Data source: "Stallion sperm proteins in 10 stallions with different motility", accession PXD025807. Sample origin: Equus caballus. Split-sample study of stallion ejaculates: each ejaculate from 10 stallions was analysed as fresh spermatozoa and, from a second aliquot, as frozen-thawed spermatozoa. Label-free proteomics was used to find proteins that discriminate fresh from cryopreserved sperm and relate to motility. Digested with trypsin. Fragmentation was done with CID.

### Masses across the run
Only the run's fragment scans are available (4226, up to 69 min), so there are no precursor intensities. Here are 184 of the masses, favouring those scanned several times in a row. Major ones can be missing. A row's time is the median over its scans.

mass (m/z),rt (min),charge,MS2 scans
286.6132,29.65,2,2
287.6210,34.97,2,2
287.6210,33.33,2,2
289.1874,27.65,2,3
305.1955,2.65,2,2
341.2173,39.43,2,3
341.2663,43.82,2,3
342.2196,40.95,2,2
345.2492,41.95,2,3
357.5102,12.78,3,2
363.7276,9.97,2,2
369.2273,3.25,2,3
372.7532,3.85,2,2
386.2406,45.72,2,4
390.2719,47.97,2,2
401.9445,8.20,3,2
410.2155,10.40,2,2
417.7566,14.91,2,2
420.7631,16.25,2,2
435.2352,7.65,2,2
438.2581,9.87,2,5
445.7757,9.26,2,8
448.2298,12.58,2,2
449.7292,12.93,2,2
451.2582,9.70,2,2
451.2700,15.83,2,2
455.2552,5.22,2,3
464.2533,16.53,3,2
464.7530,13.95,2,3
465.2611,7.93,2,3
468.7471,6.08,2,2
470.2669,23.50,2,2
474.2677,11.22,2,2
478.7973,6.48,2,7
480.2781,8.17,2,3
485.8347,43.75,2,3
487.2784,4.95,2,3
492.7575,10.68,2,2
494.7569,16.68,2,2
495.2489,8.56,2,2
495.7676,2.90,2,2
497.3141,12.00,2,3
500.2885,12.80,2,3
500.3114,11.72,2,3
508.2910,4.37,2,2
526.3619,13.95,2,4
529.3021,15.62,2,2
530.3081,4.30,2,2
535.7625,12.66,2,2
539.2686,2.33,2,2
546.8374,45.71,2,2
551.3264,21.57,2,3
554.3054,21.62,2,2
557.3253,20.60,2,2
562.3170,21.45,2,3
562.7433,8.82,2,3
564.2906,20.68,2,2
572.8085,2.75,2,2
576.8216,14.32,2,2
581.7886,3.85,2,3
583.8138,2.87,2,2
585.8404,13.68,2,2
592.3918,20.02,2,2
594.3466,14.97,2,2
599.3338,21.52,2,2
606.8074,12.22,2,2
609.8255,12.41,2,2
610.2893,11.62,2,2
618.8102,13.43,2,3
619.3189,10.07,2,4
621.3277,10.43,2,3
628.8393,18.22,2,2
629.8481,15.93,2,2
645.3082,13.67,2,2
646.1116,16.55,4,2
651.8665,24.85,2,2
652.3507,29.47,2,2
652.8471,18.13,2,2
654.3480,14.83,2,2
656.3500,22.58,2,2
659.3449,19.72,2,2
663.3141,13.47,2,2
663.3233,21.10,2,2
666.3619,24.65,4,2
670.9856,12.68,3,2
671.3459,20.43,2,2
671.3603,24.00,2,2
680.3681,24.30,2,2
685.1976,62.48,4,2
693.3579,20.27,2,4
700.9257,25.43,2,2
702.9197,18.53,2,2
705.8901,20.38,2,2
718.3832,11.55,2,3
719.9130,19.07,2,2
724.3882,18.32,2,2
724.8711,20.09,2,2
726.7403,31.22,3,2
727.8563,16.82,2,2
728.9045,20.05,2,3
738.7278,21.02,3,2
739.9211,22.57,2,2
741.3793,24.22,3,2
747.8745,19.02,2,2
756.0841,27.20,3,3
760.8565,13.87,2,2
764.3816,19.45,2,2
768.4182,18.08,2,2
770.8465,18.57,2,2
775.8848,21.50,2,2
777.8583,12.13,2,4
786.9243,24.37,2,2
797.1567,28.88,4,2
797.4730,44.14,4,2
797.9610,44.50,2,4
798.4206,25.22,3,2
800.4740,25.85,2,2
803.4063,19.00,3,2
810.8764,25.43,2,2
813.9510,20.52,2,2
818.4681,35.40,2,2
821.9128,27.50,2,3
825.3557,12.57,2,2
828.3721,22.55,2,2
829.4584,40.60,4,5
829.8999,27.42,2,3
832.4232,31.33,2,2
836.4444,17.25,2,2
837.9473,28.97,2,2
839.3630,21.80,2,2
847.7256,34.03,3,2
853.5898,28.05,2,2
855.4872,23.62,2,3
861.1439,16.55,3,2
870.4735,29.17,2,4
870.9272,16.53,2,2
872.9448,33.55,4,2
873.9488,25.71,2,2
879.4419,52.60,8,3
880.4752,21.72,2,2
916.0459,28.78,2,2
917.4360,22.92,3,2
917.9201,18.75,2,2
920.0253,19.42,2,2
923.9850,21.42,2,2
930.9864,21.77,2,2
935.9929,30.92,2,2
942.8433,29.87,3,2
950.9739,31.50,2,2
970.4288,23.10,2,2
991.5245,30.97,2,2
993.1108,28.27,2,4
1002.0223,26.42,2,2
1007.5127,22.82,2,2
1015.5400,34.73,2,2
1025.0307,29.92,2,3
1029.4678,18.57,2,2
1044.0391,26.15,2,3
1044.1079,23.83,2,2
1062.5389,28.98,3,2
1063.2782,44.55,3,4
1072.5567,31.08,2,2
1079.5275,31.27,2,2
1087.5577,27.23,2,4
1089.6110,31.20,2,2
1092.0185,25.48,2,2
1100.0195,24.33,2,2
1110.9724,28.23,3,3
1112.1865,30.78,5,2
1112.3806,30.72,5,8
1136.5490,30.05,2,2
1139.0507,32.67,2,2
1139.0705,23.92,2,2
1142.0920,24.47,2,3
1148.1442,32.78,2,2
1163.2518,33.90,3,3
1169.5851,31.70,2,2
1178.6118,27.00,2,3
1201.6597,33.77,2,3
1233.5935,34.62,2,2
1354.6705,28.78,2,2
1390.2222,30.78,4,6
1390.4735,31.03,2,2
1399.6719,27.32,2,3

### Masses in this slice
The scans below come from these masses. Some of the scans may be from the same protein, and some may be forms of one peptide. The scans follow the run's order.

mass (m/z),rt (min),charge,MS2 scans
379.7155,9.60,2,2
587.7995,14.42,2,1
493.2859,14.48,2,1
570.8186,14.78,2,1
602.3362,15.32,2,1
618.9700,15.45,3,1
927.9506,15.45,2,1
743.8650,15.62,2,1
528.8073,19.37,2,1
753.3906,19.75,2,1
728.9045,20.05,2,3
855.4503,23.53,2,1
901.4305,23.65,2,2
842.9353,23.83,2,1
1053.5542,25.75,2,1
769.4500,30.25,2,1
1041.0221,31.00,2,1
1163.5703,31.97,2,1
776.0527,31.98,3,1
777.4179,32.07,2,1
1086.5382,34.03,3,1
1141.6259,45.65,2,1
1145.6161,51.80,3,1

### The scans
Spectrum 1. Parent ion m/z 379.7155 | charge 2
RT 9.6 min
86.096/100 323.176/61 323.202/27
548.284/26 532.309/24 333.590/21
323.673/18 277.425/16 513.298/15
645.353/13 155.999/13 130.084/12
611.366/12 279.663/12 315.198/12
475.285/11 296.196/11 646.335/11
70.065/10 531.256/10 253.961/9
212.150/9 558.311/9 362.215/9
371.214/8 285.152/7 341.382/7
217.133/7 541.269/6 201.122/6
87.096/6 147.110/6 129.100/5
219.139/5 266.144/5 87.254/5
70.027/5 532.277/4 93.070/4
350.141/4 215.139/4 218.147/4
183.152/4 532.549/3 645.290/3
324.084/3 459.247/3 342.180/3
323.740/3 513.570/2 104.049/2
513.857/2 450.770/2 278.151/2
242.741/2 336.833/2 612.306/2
Proposed peptide: unidentified

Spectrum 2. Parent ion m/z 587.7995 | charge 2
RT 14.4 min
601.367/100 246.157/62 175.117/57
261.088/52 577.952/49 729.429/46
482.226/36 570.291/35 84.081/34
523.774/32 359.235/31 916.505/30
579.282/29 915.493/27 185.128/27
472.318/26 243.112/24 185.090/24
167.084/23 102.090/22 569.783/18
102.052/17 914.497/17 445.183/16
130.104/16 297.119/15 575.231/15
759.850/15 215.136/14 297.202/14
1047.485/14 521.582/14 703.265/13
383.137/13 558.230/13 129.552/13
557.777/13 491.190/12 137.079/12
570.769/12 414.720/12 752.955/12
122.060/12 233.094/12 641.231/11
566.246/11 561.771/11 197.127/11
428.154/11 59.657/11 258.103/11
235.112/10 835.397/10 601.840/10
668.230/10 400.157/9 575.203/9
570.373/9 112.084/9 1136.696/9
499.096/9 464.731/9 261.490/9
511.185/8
Proposed peptide: EMANQEILAR
Match probability: 99%
Protein: EF-hand calcium-binding domain-containing protein 6 (EFCAB6, A0A9L0TRB5)
Fragment annotation: Imm-R-NH3 = 112.084, y1 = 175.117, a2 = 233.094, y2 = 246.157, b2 = 261.088, y3 = 359.235, b4-H2O = 428.154, int. MANQ = 445.183, y4 = 472.318, precursor-NH3(2+) = 579.282, y5 = 601.367, b6 = 703.265, y6 = 729.429, y8 = 914.497

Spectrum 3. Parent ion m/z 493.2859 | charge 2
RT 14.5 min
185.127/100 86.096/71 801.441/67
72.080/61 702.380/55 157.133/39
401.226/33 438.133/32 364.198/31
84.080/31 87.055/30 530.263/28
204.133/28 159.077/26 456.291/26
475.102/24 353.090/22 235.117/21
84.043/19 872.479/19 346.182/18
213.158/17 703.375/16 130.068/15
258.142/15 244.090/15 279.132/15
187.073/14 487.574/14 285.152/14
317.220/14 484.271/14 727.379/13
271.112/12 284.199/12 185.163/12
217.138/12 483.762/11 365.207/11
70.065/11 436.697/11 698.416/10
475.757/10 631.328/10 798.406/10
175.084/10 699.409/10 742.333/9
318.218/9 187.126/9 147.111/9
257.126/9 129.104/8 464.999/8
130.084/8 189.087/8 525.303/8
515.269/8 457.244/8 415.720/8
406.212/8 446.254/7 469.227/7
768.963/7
Proposed peptide: LAVANAELGK
Match probability: 99%
Protein: Dynein axonemal heavy chain 8 (DNAH8, F6XL90)
Fragment annotation: Imm-V = 72.080, Imm-E-H2O = 84.043, Imm-K-NH3 = 84.080, Imm-L/I = 86.096, Imm-N = 87.055, y1-NH3 = 130.084, y1 = 147.111, a2 = 157.133, b2 = 185.127, y2 = 204.133, b3 = 284.199, int. VAN = 285.152, y3 = 317.220, y8(2+) = 401.226, y4 = 446.254, precursor-H2O(2+) = 484.271, y6 = 631.328, y7 = 702.380, y8 = 801.441, y9 = 872.479

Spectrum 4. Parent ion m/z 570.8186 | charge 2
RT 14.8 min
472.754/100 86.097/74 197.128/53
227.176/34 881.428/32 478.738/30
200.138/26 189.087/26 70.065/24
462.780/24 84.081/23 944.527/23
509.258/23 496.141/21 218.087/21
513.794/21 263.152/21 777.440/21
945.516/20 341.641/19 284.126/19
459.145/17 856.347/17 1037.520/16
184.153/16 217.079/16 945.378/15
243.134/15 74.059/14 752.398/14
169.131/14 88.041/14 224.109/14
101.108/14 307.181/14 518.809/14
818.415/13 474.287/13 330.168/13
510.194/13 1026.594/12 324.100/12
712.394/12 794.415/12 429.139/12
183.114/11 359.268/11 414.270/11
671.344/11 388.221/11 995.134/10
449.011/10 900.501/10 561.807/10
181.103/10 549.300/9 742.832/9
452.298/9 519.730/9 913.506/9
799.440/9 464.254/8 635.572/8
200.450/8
Proposed peptide: SELVHTDVIK
Match probability: 98%
Protein: Dynein axonemal intermediate chain 1 (DNAI1, A0A9L0SDC8)
Fragment annotation: Imm-T = 74.059, Imm-K-NH3 = 84.081, Imm-L/I = 86.097, Imm-K = 101.108, a2 = 189.087, b2 = 217.079, b3 = 330.168, y3 = 359.268, y8(2+) = 462.780, y4 = 474.287, precursor-H2O(2+) = 561.807, y6 = 712.394, b8 = 881.428

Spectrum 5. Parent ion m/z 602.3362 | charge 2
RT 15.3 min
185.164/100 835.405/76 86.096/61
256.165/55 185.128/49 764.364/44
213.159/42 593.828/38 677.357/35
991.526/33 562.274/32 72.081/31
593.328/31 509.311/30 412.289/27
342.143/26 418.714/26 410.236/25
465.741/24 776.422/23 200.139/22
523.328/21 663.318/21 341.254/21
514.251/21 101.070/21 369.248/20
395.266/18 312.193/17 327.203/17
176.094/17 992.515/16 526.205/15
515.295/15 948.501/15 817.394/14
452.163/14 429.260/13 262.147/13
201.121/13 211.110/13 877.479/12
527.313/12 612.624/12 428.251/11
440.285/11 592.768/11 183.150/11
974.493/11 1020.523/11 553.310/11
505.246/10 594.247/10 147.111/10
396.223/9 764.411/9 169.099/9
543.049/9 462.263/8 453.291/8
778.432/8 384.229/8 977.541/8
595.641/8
Proposed peptide: VLNTVTNSLSR
Match probability: 99%
Protein: Ectonucleoside triphosphate diphosphohydrolase 1 (ENTPD1, A0A9L0STX3)
Fragment annotation: Imm-V = 72.081, Imm-L/I = 86.096, a2 = 185.164, b2 = 213.159, y2 = 262.147, b3 = 327.203, b4-H2O = 410.236, b4 = 428.251, y4 = 462.263, b5-H2O = 509.311, b5 = 527.313, precursor-H2O(2+) = 593.328, precursor-NH3(2+) = 593.828, y6 = 677.357, y7 = 776.422, y8 = 877.479, y9-NH3 = 974.493, y9 = 991.526

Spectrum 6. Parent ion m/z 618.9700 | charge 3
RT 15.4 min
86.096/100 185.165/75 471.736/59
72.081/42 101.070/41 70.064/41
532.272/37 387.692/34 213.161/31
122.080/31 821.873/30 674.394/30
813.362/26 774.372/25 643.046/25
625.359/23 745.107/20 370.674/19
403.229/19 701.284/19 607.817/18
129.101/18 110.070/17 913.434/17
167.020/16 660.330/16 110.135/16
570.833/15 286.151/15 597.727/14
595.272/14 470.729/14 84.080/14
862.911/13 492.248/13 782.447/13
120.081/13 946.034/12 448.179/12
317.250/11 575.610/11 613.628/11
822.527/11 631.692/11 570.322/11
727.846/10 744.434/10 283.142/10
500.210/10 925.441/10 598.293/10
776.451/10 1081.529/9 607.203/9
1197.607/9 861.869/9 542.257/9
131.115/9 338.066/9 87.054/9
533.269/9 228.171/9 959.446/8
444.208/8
Proposed peptide: IVYGHLDDPANQEVER
Match probability: 90%
Protein: Aconitate hydratase, mitochondrial (ACO2, A0A9L0RDF4)
Fragment annotation: Imm-P = 70.064, Imm-V = 72.081, Imm-L/I = 86.096, Imm-N = 87.054, Imm-Q = 101.070, Imm-H = 110.070, a2 = 185.165, b2 = 213.161, int. PAN = 283.142, y2-H2O = 286.151, y6(2+) = 387.692, y3 = 403.229, y8(2+) = 471.736, y4 = 532.272, b11(2+) = 598.293, y5 = 660.330, y6 = 774.372, y14-NH3(2+) = 813.362, y14(2+) = 821.873, b8 = 913.434, y8-NH3 = 925.441, b10 = 1081.529

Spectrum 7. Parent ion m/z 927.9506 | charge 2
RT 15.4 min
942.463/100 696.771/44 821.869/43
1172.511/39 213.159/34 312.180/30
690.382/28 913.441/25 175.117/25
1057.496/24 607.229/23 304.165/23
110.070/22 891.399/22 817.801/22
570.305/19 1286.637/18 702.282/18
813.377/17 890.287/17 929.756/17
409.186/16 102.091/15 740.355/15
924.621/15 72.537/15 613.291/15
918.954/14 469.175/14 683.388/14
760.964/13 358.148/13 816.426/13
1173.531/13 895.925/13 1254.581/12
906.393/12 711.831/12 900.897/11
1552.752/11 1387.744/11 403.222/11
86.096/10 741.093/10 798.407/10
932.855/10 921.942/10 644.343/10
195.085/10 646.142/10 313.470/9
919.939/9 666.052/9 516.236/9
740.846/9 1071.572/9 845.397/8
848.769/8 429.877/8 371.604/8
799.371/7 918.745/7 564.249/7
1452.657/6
The same neutral mass as scan 6, at another charge and at about the same time. The peaks in common include that scan's b2, b8, y3 and y14(2+).
Proposed peptide: IVYGHLDDPANQEVER
Match probability: 99%
Protein: Aconitate hydratase, mitochondrial (ACO2, A0A9L0RDF4)
Fragment annotation: Imm-L/I = 86.096, Imm-H = 110.070, y1 = 175.117, int. GH = 195.085, b2 = 213.159, y2 = 304.165, int. YGH = 358.148, y3 = 403.222, b5 = 570.305, b6 = 683.388, y12(2+) = 711.831, y13(2+) = 740.355, b7 = 798.407, y14-NH3(2+) = 813.377, y14(2+) = 821.869, y7 = 845.397, b8 = 913.441, precursor-H2O(2+) = 918.954, y8 = 942.463, y9 = 1057.496, y10 = 1172.511, b13 = 1452.657

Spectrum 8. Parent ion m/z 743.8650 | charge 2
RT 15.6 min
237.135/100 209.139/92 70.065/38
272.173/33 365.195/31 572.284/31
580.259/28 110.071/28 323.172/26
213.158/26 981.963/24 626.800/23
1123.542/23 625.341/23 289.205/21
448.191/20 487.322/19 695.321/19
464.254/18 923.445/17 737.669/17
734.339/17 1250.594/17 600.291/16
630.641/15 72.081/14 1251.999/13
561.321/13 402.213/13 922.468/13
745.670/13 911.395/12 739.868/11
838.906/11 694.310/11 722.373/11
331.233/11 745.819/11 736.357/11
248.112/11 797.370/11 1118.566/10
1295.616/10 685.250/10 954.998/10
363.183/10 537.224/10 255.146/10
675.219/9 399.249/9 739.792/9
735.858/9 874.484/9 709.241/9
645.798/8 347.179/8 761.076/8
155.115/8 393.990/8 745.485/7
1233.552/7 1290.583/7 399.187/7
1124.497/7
Proposed peptide: HVQVLTDEQFDR
Match probability: 90%
Protein: EF-hand calcium-binding domain-containing protein 6 (EFCAB6, A0A9L0TRB5)
Fragment annotation: Imm-V = 72.081, Imm-H = 110.071, a2 = 209.139, b2 = 237.135, b3-H2O = 347.179, b3 = 365.195, b4 = 464.254, y5 = 694.310, b8 = 922.468, y10-NH3 = 1233.552, y10 = 1250.594

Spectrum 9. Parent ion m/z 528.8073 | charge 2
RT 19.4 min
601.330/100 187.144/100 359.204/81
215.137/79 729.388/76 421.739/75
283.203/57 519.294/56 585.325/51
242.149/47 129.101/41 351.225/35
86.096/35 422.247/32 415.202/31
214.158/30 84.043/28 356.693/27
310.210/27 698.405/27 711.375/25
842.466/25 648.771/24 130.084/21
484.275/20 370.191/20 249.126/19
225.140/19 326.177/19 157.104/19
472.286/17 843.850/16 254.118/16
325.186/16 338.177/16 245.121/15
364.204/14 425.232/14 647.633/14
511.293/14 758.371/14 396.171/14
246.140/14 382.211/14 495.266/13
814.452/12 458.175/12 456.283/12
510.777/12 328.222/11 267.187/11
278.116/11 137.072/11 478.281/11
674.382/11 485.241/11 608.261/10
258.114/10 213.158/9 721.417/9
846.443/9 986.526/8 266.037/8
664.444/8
Proposed peptide: TLLQELPSR
Match probability: 99%
Protein: Family with sequence similarity 205 member A (LOC100060718, A0A5F5PG83)
Fragment annotation: Imm-E-H2O = 84.043, Imm-L/I = 86.096, a2 = 187.144, b2 = 215.137, int. LQ = 242.149, y2-NH3 = 245.121, b3-H2O = 310.210, b3 = 328.222, y3 = 359.204, y7(2+) = 421.739, b4 = 456.283, y4 = 472.286, y8(2+) = 478.281, int. LLQE = 484.275, b5 = 585.325, y5 = 601.330, b6 = 698.405, y6-H2O = 711.375, y6 = 729.388, y7 = 842.466

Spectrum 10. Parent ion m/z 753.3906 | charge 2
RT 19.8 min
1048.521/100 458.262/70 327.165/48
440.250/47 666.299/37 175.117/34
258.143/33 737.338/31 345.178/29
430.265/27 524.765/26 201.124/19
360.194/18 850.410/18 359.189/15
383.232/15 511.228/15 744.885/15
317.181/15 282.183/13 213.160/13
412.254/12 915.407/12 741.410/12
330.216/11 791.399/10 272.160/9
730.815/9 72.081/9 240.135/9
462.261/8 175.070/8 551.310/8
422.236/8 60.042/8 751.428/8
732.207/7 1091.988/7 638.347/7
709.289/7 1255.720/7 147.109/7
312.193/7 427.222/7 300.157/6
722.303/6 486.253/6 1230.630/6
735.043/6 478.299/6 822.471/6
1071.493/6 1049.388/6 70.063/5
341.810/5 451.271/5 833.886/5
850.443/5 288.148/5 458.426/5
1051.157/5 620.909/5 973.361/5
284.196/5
Proposed peptide: VASSLPTLAPYC(cam)AR
Match probability: 99%
Protein: Tektin (TEKT3, F6SM34)
Fragment annotation: Imm-P = 70.063, Imm-V = 72.081, int. SS = 175.070, y1 = 175.117, int. SL = 201.124, b3-H2O = 240.135, b3 = 258.143, int. LPT = 312.193, a4 = 317.181, b4-H2O = 327.165, b4 = 345.178, int. ASSL = 359.189, a5 = 430.265, b5-H2O = 440.250, b5 = 458.262, y9(2+) = 524.765, b7-H2O = 638.347, y5 = 666.299, y6 = 737.338, precursor-NH3(2+) = 744.885, b8-H2O = 751.428, b9-H2O = 822.471, y7 = 850.410, y9 = 1048.521, y11-H2O = 1230.630

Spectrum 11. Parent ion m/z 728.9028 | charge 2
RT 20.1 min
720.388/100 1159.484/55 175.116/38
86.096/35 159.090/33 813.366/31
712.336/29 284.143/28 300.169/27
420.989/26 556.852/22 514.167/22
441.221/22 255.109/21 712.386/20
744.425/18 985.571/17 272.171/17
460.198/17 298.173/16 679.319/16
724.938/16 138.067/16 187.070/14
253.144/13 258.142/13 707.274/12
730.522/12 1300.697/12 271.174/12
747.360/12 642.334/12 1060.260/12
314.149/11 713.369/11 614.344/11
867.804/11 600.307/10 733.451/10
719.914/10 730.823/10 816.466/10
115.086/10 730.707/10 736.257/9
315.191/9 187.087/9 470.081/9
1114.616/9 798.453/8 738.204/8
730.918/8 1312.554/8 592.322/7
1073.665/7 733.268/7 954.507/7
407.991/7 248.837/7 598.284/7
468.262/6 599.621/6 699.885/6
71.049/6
Proposed peptide: RWEVAALQSQLR
Match probability: 99%
Protein: Cytochrome b-c1 complex subunit 2, mitochondrial (K9K4B9)
Fragment annotation: Imm-L/I = 86.096, Imm-W = 159.090, y1 = 175.116, y2-NH3 = 271.174, a2 = 315.191, b5 = 642.334, b6 = 713.369, precursor-NH3(2+) = 720.388, y6 = 744.425, y7-NH3 = 798.453, b8 = 954.507, y9 = 985.571, y10 = 1114.616, y11 = 1300.697

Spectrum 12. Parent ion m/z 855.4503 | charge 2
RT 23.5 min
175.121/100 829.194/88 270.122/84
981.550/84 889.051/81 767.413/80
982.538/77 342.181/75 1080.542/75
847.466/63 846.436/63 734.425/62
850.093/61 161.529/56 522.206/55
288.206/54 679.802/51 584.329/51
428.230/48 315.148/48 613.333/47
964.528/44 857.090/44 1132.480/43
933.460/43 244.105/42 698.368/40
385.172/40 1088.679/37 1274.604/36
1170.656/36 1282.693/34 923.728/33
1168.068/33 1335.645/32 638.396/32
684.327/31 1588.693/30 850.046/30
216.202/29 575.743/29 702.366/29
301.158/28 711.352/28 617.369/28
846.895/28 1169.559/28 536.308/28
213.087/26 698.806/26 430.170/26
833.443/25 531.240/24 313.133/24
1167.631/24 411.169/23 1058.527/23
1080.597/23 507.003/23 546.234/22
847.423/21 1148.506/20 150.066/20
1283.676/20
Proposed peptide: GWALDSVTIHNEVLR
Match probability: 99%
Protein: Dynein axonemal heavy chain 8 (DNAH8, F6XL90)
Fragment annotation: y1 = 175.121, b2 = 244.105, y2 = 288.206, b3 = 315.148, b4 = 428.230, y10(2+) = 584.329, y5-NH3 = 613.333, b7-H2O = 711.352, y6 = 767.413, precursor-H2O(2+) = 846.436, y8-NH3 = 964.528, y8 = 981.550, b10 = 1080.542, y9 = 1080.597, y10 = 1167.631, y11 = 1282.693

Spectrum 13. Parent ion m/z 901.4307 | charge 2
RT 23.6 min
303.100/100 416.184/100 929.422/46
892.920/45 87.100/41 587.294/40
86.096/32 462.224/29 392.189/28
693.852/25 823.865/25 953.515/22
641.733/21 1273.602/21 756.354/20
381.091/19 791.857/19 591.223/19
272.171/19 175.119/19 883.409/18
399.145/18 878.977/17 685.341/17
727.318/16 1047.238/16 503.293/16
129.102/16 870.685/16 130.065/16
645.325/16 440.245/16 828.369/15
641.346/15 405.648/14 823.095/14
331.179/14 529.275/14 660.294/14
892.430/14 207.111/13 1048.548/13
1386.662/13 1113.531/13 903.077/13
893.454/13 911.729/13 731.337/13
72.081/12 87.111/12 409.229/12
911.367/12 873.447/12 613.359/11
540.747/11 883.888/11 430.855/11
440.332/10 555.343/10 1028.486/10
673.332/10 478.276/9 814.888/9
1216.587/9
Proposed peptide: (ac)-MELLGSTVTTSC(cam)AHPR
Match probability: 99%
Protein: Tektin (TEKT3, F6SM34)
Fragment annotation: Imm-V = 72.081, Imm-L/I = 86.096, y1 = 175.119, y2 = 272.171, b2 = 303.100, y3 = 409.229, b3 = 416.184, b4 = 529.275, a6 = 645.325, b6 = 673.332, y13-NH3(2+) = 685.341, y13(2+) = 693.852, y6 = 727.318, b7-H2O = 756.354, y7 = 828.369, b8 = 873.447, precursor-H2O(2+) = 892.430, precursor-NH3(2+) = 892.920, y8 = 929.422, y9 = 1028.486, y11 = 1216.587, y12 = 1273.602, y13 = 1386.662

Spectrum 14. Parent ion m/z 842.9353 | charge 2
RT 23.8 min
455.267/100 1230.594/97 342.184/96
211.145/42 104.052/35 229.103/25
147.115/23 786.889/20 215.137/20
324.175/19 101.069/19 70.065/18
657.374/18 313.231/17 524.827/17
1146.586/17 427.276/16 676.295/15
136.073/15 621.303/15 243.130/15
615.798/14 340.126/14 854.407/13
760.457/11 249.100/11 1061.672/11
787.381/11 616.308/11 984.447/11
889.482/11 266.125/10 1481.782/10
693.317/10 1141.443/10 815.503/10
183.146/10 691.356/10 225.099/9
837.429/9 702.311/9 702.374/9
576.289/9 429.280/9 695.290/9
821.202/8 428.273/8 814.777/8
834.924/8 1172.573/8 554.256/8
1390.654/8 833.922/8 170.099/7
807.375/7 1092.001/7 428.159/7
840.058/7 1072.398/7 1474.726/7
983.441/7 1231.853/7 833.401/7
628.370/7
Proposed peptide: LPMIPGSNSLYYTTK
Match probability: 90%
Protein: Fibrous sheath interacting protein 2 (FSIP2, A0A3Q2HE26)
Fragment annotation: Imm-P = 70.065, Imm-M = 104.052, Imm-Y = 136.073, y1 = 147.115, a2 = 183.146, b2 = 211.145, b3-H2O = 324.175, b3 = 342.184, a4 = 427.276, b4 = 455.267, y11(2+) = 615.798, precursor-H2O(2+) = 833.922, y11 = 1230.594, y13 = 1474.726

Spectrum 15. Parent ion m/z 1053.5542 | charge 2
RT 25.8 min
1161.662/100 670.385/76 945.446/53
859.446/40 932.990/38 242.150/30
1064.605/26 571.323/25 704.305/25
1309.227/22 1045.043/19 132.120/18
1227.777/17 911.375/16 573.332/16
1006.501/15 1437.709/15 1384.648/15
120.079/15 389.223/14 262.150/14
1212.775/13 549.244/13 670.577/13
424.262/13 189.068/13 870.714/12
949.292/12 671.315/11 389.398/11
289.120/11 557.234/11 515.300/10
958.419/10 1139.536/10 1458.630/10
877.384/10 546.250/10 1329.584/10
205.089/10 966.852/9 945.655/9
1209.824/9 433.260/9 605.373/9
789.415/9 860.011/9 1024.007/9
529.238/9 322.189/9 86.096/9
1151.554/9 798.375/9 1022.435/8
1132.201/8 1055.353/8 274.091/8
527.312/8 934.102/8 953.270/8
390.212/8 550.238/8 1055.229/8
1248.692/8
Proposed peptide: IQFPGEC(cam)LPPPSLPPITSR
Match probability: 90%
Protein: Cilia and flagella associated protein 276 (CFAP276, F6WJY6)
Fragment annotation: Imm-L/I = 86.096, Imm-F = 120.079, b2 = 242.150, y2 = 262.150, b3 = 389.223, int. PGEC(cam)L = 557.234, y5 = 573.332, y6 = 670.385, y16(2+) = 859.446, y17(2+) = 932.990, b8 = 945.446, precursor-NH3(2+) = 1045.043, y10 = 1064.605, b10 = 1139.536, y11 = 1161.662

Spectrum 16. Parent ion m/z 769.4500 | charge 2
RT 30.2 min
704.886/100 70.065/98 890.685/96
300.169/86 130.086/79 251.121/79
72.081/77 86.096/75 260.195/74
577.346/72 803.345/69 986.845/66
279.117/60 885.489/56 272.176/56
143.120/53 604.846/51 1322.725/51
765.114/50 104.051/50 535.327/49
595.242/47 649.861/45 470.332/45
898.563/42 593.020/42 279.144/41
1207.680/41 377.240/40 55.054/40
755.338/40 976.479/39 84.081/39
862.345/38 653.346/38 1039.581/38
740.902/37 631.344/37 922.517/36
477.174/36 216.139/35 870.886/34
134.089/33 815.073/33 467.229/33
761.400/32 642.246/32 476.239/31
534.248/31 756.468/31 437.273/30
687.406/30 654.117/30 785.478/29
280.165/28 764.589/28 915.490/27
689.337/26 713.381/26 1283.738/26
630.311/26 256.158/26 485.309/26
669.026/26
Proposed peptide: KSGLIALSDFFVLK
Match probability: 60%
Protein: Ropporin-1-like protein (ROPN1L, F6ZXW0), if the peptide is right
Fragment annotation: Imm-V = 72.081, Imm-K-NH3 = 84.081, Imm-L/I = 86.096, y1-NH3 = 130.086, y2 = 260.195, b12-NH3(2+) = 631.344, b13-H2O(2+) = 687.406, b9 = 885.489, y9 = 1039.581

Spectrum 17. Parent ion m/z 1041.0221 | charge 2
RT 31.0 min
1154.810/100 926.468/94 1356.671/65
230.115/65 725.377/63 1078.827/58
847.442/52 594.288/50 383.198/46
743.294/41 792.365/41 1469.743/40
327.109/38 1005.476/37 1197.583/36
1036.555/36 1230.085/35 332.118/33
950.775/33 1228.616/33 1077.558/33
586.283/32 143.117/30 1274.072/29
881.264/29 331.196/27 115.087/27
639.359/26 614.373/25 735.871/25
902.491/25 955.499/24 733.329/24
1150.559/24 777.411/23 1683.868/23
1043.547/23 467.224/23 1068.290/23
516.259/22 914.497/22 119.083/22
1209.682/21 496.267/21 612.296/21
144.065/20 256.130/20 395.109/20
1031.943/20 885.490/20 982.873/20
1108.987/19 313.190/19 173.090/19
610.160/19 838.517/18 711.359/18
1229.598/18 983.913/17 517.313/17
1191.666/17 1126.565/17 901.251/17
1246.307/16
Proposed peptide: TQPADVLQWSAGYFSALAR
Match probability: 90%
Protein: Ropporin-1-like protein (ROPN1L, F6ZXW0)
Fragment annotation: b2 = 230.115, y5 = 517.313, b6-H2O = 594.288, b6 = 612.296, b7 = 725.377, y17(2+) = 926.468, y9 = 955.499, b10 = 1126.565, b11 = 1197.583, y11 = 1228.616, y12 = 1356.671, y13 = 1469.743, y15 = 1683.868

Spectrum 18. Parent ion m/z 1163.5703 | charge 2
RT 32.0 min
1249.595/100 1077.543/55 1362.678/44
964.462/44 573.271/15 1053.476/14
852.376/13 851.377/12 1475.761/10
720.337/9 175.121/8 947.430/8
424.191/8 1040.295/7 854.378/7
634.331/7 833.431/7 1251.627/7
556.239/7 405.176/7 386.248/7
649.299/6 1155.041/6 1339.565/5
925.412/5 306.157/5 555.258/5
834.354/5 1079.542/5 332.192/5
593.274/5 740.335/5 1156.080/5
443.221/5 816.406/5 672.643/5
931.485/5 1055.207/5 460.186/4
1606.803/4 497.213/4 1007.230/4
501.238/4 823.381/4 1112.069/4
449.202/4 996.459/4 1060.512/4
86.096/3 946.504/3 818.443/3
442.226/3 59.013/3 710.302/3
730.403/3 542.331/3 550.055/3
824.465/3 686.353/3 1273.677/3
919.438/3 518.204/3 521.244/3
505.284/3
Proposed peptide: LAMQEFMILPVGAANFSEAMR
Match probability: 99%
Protein: phosphopyruvate hydratase (ENO1, A0A3Q2IEM4)
Fragment annotation: Imm-L/I = 86.096, y1 = 175.121, y2 = 306.157, int. QEF = 405.176, int. AMQE = 460.186, int. FMIL = 505.284, int. EFMI = 521.244, b5-H2O = 555.258, b5-NH3 = 556.239, b5 = 573.271, y5 = 593.274, b6 = 720.337, y6 = 740.335, a7 = 823.381, b7-NH3 = 834.354, b7 = 851.377, b7 13C = 852.376, y7 = 854.378, y8 = 925.412, b8-NH3 = 947.430, b8 = 964.462, y9 = 996.459, y10 = 1053.476, b9-NH3 = 1060.512, b9 = 1077.543, precursor-NH3(2+) = 1155.041, y12 = 1249.595, b11 = 1273.677, y13 = 1362.678, y14 = 1475.761, y15 = 1606.803

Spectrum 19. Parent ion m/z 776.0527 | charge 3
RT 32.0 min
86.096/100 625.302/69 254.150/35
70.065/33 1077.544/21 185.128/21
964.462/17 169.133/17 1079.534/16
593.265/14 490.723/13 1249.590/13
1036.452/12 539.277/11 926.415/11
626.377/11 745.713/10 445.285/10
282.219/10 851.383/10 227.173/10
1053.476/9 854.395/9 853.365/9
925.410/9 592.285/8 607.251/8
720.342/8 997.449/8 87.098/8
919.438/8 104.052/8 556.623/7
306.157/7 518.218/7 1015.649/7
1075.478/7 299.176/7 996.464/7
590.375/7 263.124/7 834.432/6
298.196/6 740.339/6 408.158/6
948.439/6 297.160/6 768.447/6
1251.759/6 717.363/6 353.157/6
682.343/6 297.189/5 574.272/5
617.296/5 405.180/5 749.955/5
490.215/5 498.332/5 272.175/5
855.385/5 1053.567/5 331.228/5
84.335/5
The same neutral mass as scan 18, in a different charge state and at about the same time. Shared peaks include scan 18's y2, y5, y6, y7, y8, y9, y10 and y12.
Proposed peptide: LAMQEFMILPVGAANFSEAMR
Match probability: 99%
Protein: phosphopyruvate hydratase (ENO1, A0A3Q2IEM4)
Fragment annotation: Imm-P = 70.065, Imm-L/I = 86.096, Imm-M = 104.052, b2 = 185.128, int. IL = 227.173, int. PVG = 254.150, y2 = 306.157, int. EFM = 408.158, y9-NH3(2+) = 490.215, y5 = 593.265, y12(2+) = 625.302, b6 = 720.342, y6 = 740.339, b7 = 851.383, y7 = 854.395, y8 = 925.410, b8 = 964.462, y9 = 996.464, y10-NH3 = 1036.452, y10 = 1053.476, b9 = 1077.544, y12 = 1249.590

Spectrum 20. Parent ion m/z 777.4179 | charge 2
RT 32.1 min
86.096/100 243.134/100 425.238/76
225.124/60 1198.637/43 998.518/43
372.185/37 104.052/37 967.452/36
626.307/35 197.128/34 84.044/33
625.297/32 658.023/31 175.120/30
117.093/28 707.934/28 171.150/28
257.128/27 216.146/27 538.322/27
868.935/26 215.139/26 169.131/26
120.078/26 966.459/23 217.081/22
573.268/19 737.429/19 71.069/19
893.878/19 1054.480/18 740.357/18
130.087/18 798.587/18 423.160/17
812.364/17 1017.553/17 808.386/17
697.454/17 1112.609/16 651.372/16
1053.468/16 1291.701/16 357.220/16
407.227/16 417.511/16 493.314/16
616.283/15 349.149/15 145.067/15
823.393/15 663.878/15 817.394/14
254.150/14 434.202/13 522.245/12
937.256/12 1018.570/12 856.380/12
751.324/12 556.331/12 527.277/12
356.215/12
Proposed peptide: ELISIFEAIYEVK
Match probability: 90%
Protein: Dynein axonemal heavy chain 8 (DNAH8, F6XL90)
Fragment annotation: Imm-E-H2O = 84.044, Imm-L/I = 86.096, Imm-F = 120.078, y1-NH3 = 130.087, a2 = 215.139, b2-H2O = 225.124, b2 = 243.134, b3 = 356.215, b4-H2O = 425.238, b5-H2O = 538.322, b5 = 556.331, y5 = 651.372, y8 = 998.518, y10 = 1198.637

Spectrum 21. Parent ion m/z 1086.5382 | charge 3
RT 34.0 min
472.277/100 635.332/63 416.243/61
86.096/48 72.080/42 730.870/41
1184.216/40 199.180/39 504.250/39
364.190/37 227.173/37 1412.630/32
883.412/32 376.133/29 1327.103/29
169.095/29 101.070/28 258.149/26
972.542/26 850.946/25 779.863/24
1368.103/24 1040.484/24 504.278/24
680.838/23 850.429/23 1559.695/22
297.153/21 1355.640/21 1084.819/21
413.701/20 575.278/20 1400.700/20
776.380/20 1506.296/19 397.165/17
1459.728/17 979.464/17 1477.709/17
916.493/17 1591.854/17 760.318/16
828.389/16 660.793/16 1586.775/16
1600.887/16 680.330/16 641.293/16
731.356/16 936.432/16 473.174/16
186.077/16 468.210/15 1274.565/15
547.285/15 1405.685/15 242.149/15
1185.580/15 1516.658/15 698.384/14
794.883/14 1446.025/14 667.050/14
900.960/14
Proposed peptide: AFAGDIANQLATDAVQIFGGNGFNTEYPVEK
Match probability: 60%
Protein: Medium-chain specific acyl-CoA dehydrogenase, mitochondrial (ACADM, A0A3Q2HVF7), if the peptide is right
Fragment annotation: Imm-V = 72.080, Imm-L/I = 86.096, Imm-Q = 101.070, y2-H2O = 258.149, y4 = 472.277, a6 = 547.285, b6 = 575.278, y5 = 635.332, y14(2+) = 779.863, y8 = 979.464, y22(2+) = 1185.580, b16 = 1586.775

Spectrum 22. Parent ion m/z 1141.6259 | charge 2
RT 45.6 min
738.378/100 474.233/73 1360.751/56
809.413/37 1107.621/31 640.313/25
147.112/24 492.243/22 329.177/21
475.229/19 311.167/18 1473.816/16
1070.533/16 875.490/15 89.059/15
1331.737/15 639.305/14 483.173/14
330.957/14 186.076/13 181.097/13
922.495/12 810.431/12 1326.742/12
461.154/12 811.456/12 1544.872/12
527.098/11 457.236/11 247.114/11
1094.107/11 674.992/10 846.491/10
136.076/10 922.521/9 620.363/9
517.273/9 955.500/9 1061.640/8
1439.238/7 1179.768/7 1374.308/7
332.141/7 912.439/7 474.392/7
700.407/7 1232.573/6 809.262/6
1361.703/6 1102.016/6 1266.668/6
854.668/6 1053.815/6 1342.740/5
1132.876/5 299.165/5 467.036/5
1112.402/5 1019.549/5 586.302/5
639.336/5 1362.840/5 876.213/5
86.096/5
Proposed peptide: (carb)-ALTYFVALPGVGVSMLNVFLK
Match probability: 90%
Protein: Cytochrome c oxidase subunit (COX6A1, F6RVC7)
Fragment annotation: Imm-L/I = 86.096, Imm-Y = 136.076, y1 = 147.112, b3-H2O = 311.167, b3 = 329.177, b4-H2O = 474.233, b4 = 492.243, y5 = 620.363, b5 = 639.305, b6 = 738.378, b7 = 809.413, b8 = 922.495, b9 = 1019.549, y10 = 1107.621, b13 = 1331.737, y13-H2O = 1342.740, y13 = 1360.751, y14 = 1473.816, y15 = 1544.872

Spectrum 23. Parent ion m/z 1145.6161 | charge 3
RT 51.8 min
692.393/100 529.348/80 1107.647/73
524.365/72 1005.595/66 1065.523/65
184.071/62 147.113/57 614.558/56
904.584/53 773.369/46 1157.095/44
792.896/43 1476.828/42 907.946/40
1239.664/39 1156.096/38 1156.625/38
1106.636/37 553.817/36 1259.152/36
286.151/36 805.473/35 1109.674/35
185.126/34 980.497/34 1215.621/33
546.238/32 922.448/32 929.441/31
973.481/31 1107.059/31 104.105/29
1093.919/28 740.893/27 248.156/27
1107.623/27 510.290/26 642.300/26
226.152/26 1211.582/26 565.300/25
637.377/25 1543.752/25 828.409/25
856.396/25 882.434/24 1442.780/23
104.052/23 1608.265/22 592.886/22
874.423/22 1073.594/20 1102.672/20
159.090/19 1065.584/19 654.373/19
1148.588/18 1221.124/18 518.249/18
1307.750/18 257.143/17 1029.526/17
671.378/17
Proposed peptide: VTSEELNSIIQNIMTWVVATVTSILYPAITK
Match probability: 90%
Protein: Fibrous sheath interacting protein 2 (FSIP2, A0A3Q2HE26)
Fragment annotation: Imm-M = 104.052, y1 = 147.113, Imm-W = 159.090, y2 = 248.156, b5 = 546.238, y10(2+) = 553.817, y6 = 692.393, b7 = 773.369, y7 = 805.473, b9 = 973.481, y9 = 1005.595, y10 = 1106.636

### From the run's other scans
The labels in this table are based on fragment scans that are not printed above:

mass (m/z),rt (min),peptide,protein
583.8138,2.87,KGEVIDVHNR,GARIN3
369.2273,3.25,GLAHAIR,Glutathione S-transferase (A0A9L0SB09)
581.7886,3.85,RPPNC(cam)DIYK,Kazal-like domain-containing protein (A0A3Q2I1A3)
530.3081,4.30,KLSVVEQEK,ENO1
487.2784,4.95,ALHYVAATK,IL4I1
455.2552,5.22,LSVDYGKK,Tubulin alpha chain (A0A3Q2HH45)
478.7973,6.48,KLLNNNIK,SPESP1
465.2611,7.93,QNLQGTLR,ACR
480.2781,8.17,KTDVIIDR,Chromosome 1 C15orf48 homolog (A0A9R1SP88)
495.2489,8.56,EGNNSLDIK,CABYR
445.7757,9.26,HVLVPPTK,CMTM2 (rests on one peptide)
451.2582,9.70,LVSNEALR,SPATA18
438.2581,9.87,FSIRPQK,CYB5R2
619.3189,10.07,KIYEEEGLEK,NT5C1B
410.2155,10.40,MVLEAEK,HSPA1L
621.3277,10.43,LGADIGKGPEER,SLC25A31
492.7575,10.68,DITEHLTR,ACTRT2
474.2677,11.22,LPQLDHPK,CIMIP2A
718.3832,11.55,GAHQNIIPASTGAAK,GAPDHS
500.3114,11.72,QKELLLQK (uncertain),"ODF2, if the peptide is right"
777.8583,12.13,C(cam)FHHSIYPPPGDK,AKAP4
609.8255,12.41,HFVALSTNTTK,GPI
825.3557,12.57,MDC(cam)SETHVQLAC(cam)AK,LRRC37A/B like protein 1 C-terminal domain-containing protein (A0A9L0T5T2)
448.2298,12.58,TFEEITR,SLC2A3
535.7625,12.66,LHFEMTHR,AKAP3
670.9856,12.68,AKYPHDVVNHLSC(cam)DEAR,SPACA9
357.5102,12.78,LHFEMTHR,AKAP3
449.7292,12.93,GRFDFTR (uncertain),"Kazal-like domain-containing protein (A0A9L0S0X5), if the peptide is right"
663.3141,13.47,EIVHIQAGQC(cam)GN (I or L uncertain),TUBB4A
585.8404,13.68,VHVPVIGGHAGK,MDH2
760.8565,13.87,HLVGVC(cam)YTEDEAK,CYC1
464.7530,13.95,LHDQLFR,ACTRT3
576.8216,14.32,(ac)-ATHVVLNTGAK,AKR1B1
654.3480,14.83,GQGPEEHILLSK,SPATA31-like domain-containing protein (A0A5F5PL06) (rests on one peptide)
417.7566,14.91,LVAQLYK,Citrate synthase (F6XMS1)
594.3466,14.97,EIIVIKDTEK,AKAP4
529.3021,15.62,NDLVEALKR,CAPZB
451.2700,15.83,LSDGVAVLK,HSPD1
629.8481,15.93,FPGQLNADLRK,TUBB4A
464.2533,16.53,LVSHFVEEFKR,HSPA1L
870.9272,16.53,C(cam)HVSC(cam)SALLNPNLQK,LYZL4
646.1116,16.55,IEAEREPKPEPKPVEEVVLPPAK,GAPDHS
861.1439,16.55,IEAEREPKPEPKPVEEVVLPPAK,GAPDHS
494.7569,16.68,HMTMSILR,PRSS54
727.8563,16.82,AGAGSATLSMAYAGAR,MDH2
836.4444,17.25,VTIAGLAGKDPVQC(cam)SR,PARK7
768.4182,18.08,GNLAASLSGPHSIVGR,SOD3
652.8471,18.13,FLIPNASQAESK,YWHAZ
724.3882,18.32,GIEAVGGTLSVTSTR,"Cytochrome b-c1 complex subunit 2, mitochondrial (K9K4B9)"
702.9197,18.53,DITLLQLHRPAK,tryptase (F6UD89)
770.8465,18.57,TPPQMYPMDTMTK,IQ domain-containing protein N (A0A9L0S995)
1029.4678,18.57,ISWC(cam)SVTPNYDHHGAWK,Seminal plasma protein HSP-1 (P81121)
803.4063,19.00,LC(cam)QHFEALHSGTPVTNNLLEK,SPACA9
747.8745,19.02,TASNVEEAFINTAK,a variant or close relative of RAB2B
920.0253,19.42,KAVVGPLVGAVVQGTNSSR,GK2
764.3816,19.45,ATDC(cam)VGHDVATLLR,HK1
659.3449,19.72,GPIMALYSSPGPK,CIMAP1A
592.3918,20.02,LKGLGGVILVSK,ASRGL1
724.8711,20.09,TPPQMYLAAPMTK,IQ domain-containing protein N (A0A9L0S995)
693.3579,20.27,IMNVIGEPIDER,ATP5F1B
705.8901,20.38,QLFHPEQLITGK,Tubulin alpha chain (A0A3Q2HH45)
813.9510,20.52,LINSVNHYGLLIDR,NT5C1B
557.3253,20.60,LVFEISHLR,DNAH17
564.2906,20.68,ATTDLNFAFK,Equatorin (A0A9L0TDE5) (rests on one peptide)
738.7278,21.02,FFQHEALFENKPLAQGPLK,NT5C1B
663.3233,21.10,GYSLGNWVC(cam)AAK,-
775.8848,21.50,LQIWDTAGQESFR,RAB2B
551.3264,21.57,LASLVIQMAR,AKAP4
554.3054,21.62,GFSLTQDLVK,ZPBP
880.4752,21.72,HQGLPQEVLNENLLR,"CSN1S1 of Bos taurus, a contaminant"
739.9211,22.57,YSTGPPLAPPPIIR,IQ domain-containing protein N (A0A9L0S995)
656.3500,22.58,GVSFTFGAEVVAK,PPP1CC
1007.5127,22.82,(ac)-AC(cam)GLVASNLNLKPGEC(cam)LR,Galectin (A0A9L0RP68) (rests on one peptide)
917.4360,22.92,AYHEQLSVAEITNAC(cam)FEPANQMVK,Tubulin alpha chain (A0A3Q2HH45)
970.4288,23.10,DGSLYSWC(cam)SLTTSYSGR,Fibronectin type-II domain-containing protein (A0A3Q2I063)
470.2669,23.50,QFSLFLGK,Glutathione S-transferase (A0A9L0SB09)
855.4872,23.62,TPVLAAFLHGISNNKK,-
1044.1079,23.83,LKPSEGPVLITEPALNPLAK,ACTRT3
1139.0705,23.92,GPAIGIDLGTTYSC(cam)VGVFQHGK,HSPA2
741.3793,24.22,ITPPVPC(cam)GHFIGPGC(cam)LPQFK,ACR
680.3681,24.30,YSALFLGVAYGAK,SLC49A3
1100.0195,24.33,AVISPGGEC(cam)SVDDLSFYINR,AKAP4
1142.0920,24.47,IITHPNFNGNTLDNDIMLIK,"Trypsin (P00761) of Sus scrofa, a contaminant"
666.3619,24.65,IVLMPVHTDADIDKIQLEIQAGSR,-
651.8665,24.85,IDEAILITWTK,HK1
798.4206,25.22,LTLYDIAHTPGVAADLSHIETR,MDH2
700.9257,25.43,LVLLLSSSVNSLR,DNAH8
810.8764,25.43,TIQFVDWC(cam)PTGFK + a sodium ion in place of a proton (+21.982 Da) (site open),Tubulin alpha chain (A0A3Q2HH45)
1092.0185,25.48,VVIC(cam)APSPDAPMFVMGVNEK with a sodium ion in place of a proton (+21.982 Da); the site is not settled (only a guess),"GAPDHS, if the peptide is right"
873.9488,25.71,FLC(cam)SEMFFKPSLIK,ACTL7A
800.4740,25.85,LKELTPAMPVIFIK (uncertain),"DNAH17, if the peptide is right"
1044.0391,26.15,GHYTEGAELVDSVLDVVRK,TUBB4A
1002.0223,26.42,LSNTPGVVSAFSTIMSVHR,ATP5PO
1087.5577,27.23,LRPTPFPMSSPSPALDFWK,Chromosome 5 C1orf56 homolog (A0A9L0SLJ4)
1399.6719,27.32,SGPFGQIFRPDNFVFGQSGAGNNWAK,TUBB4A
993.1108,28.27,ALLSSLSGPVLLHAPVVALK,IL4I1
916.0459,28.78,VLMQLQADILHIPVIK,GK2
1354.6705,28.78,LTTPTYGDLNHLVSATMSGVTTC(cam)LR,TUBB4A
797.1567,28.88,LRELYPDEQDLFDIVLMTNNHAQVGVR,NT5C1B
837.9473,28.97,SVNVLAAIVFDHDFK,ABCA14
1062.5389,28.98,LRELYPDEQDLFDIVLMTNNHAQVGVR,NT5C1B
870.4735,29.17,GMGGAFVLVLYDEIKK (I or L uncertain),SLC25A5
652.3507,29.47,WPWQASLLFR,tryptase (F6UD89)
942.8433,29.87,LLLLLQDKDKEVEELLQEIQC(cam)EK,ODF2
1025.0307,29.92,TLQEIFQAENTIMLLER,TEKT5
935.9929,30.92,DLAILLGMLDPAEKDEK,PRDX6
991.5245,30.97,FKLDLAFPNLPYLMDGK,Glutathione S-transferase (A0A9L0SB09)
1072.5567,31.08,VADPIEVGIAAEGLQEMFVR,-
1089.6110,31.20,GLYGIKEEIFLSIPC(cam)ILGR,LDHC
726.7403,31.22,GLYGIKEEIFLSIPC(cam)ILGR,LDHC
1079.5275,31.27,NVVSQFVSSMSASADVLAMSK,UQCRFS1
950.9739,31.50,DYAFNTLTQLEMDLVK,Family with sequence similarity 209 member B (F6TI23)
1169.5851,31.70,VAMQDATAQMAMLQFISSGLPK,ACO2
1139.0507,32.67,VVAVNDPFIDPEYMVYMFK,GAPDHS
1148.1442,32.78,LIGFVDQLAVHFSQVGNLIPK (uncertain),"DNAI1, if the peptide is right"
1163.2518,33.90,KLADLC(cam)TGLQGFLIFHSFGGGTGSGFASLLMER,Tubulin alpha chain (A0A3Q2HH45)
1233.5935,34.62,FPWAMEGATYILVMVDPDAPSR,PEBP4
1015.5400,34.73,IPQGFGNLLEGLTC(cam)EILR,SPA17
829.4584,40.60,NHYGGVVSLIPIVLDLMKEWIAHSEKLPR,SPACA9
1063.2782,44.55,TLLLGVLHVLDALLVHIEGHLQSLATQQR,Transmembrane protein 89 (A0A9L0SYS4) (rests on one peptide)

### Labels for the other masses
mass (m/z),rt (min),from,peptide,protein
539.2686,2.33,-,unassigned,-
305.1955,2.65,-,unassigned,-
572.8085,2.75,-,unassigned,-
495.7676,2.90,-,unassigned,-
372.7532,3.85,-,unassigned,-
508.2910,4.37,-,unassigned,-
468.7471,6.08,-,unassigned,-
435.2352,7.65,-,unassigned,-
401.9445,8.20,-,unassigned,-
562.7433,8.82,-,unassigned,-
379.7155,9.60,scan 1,unassigned,-
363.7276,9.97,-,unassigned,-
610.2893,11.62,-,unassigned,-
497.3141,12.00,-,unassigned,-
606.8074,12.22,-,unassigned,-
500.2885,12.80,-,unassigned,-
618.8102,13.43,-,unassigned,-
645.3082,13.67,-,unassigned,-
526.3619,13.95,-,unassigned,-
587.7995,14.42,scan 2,EMANQEILAR,EFCAB6
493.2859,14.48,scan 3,LAVANAELGK,DNAH8
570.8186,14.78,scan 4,SELVHTDVIK,DNAI1
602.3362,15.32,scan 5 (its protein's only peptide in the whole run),VLNTVTNSLSR,ENTPD1 (rests on one peptide)
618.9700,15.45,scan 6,IVYGHLDDPANQEVER,ACO2
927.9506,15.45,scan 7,IVYGHLDDPANQEVER,ACO2
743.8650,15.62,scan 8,HVQVLTDEQFDR,EFCAB6
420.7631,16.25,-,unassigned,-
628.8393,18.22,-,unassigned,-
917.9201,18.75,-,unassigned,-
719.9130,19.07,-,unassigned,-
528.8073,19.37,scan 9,TLLQELPSR,Family with sequence similarity 205 member A (A0A5F5PG83)
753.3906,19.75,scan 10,VASSLPTLAPYC(cam)AR,TEKT3
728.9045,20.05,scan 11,RWEVAALQSQLR,"Cytochrome b-c1 complex subunit 2, mitochondrial (K9K4B9)"
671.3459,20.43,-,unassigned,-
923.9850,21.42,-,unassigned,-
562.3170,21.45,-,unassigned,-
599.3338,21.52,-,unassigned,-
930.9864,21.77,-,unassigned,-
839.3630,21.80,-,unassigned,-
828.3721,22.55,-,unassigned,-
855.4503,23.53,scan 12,GWALDSVTIHNEVLR,DNAH8
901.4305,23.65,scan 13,(ac)-MELLGSTVTTSC(cam)AHPR,TEKT3
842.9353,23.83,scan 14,LPMIPGSNSLYYTTK,FSIP2
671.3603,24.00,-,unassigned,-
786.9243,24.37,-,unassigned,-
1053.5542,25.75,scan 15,IQFPGEC(cam)LPPPSLPPITSR,CFAP276
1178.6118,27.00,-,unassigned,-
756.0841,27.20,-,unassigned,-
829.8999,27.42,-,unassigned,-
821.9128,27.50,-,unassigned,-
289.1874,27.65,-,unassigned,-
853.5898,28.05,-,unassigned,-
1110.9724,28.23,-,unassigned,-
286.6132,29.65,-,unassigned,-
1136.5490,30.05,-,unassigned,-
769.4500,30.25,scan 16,KSGLIALSDFFVLK (uncertain),"ROPN1L, if the peptide is right"
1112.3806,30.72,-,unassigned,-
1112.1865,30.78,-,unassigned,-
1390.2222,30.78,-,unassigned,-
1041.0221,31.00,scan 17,TQPADVLQWSAGYFSALAR,ROPN1L
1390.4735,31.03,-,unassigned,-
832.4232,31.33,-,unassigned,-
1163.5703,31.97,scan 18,LAMQEFMILPVGAANFSEAMR,ENO1
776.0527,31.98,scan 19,LAMQEFMILPVGAANFSEAMR,ENO1
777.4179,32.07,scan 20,ELISIFEAIYEVK,DNAH8
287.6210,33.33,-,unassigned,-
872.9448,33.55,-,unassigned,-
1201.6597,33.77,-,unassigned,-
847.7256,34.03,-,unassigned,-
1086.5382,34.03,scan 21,AFAGDIANQLATDAVQIFGGNGFNTEYPVEK (uncertain),"ACADM, if the peptide is right"
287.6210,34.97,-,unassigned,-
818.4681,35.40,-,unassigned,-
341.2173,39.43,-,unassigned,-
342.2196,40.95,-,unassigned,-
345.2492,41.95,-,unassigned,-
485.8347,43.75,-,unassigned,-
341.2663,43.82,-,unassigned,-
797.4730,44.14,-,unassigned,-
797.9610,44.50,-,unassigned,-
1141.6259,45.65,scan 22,(carb)-ALTYFVALPGVGVSMLNVFLK,COX6A1
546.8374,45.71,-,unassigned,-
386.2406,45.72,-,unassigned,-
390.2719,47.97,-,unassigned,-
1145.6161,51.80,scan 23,VTSEELNSIIQNIMTWVVATVTSILYPAITK,FSIP2
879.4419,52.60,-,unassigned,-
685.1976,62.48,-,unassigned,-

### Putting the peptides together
- Scans 2 and 8: 2 peptides of EF-hand calcium-binding domain-containing protein 6 (EFCAB6, A0A9L0TRB5). These scans cover residues 1185-1194 and 1233-1244 of its 1521 residues.
- Scans 3, 12 and 20: 3 peptides of Dynein axonemal heavy chain 8 (DNAH8, F6XL90). These scans cover residues 1002-1014, 3533-3542 and 4602-4616 of its 4722 residues.
- Scans 10 and 13: 2 peptides of Tektin (TEKT3, F6SM34). These scans cover residues 1-16 and 58-71 of its 530 residues.
- Scans 14 and 23: 2 peptides of Fibrous sheath interacting protein 2 (FSIP2, A0A3Q2HE26). These scans cover residues 136-150 and 583-613 of its 7037 residues.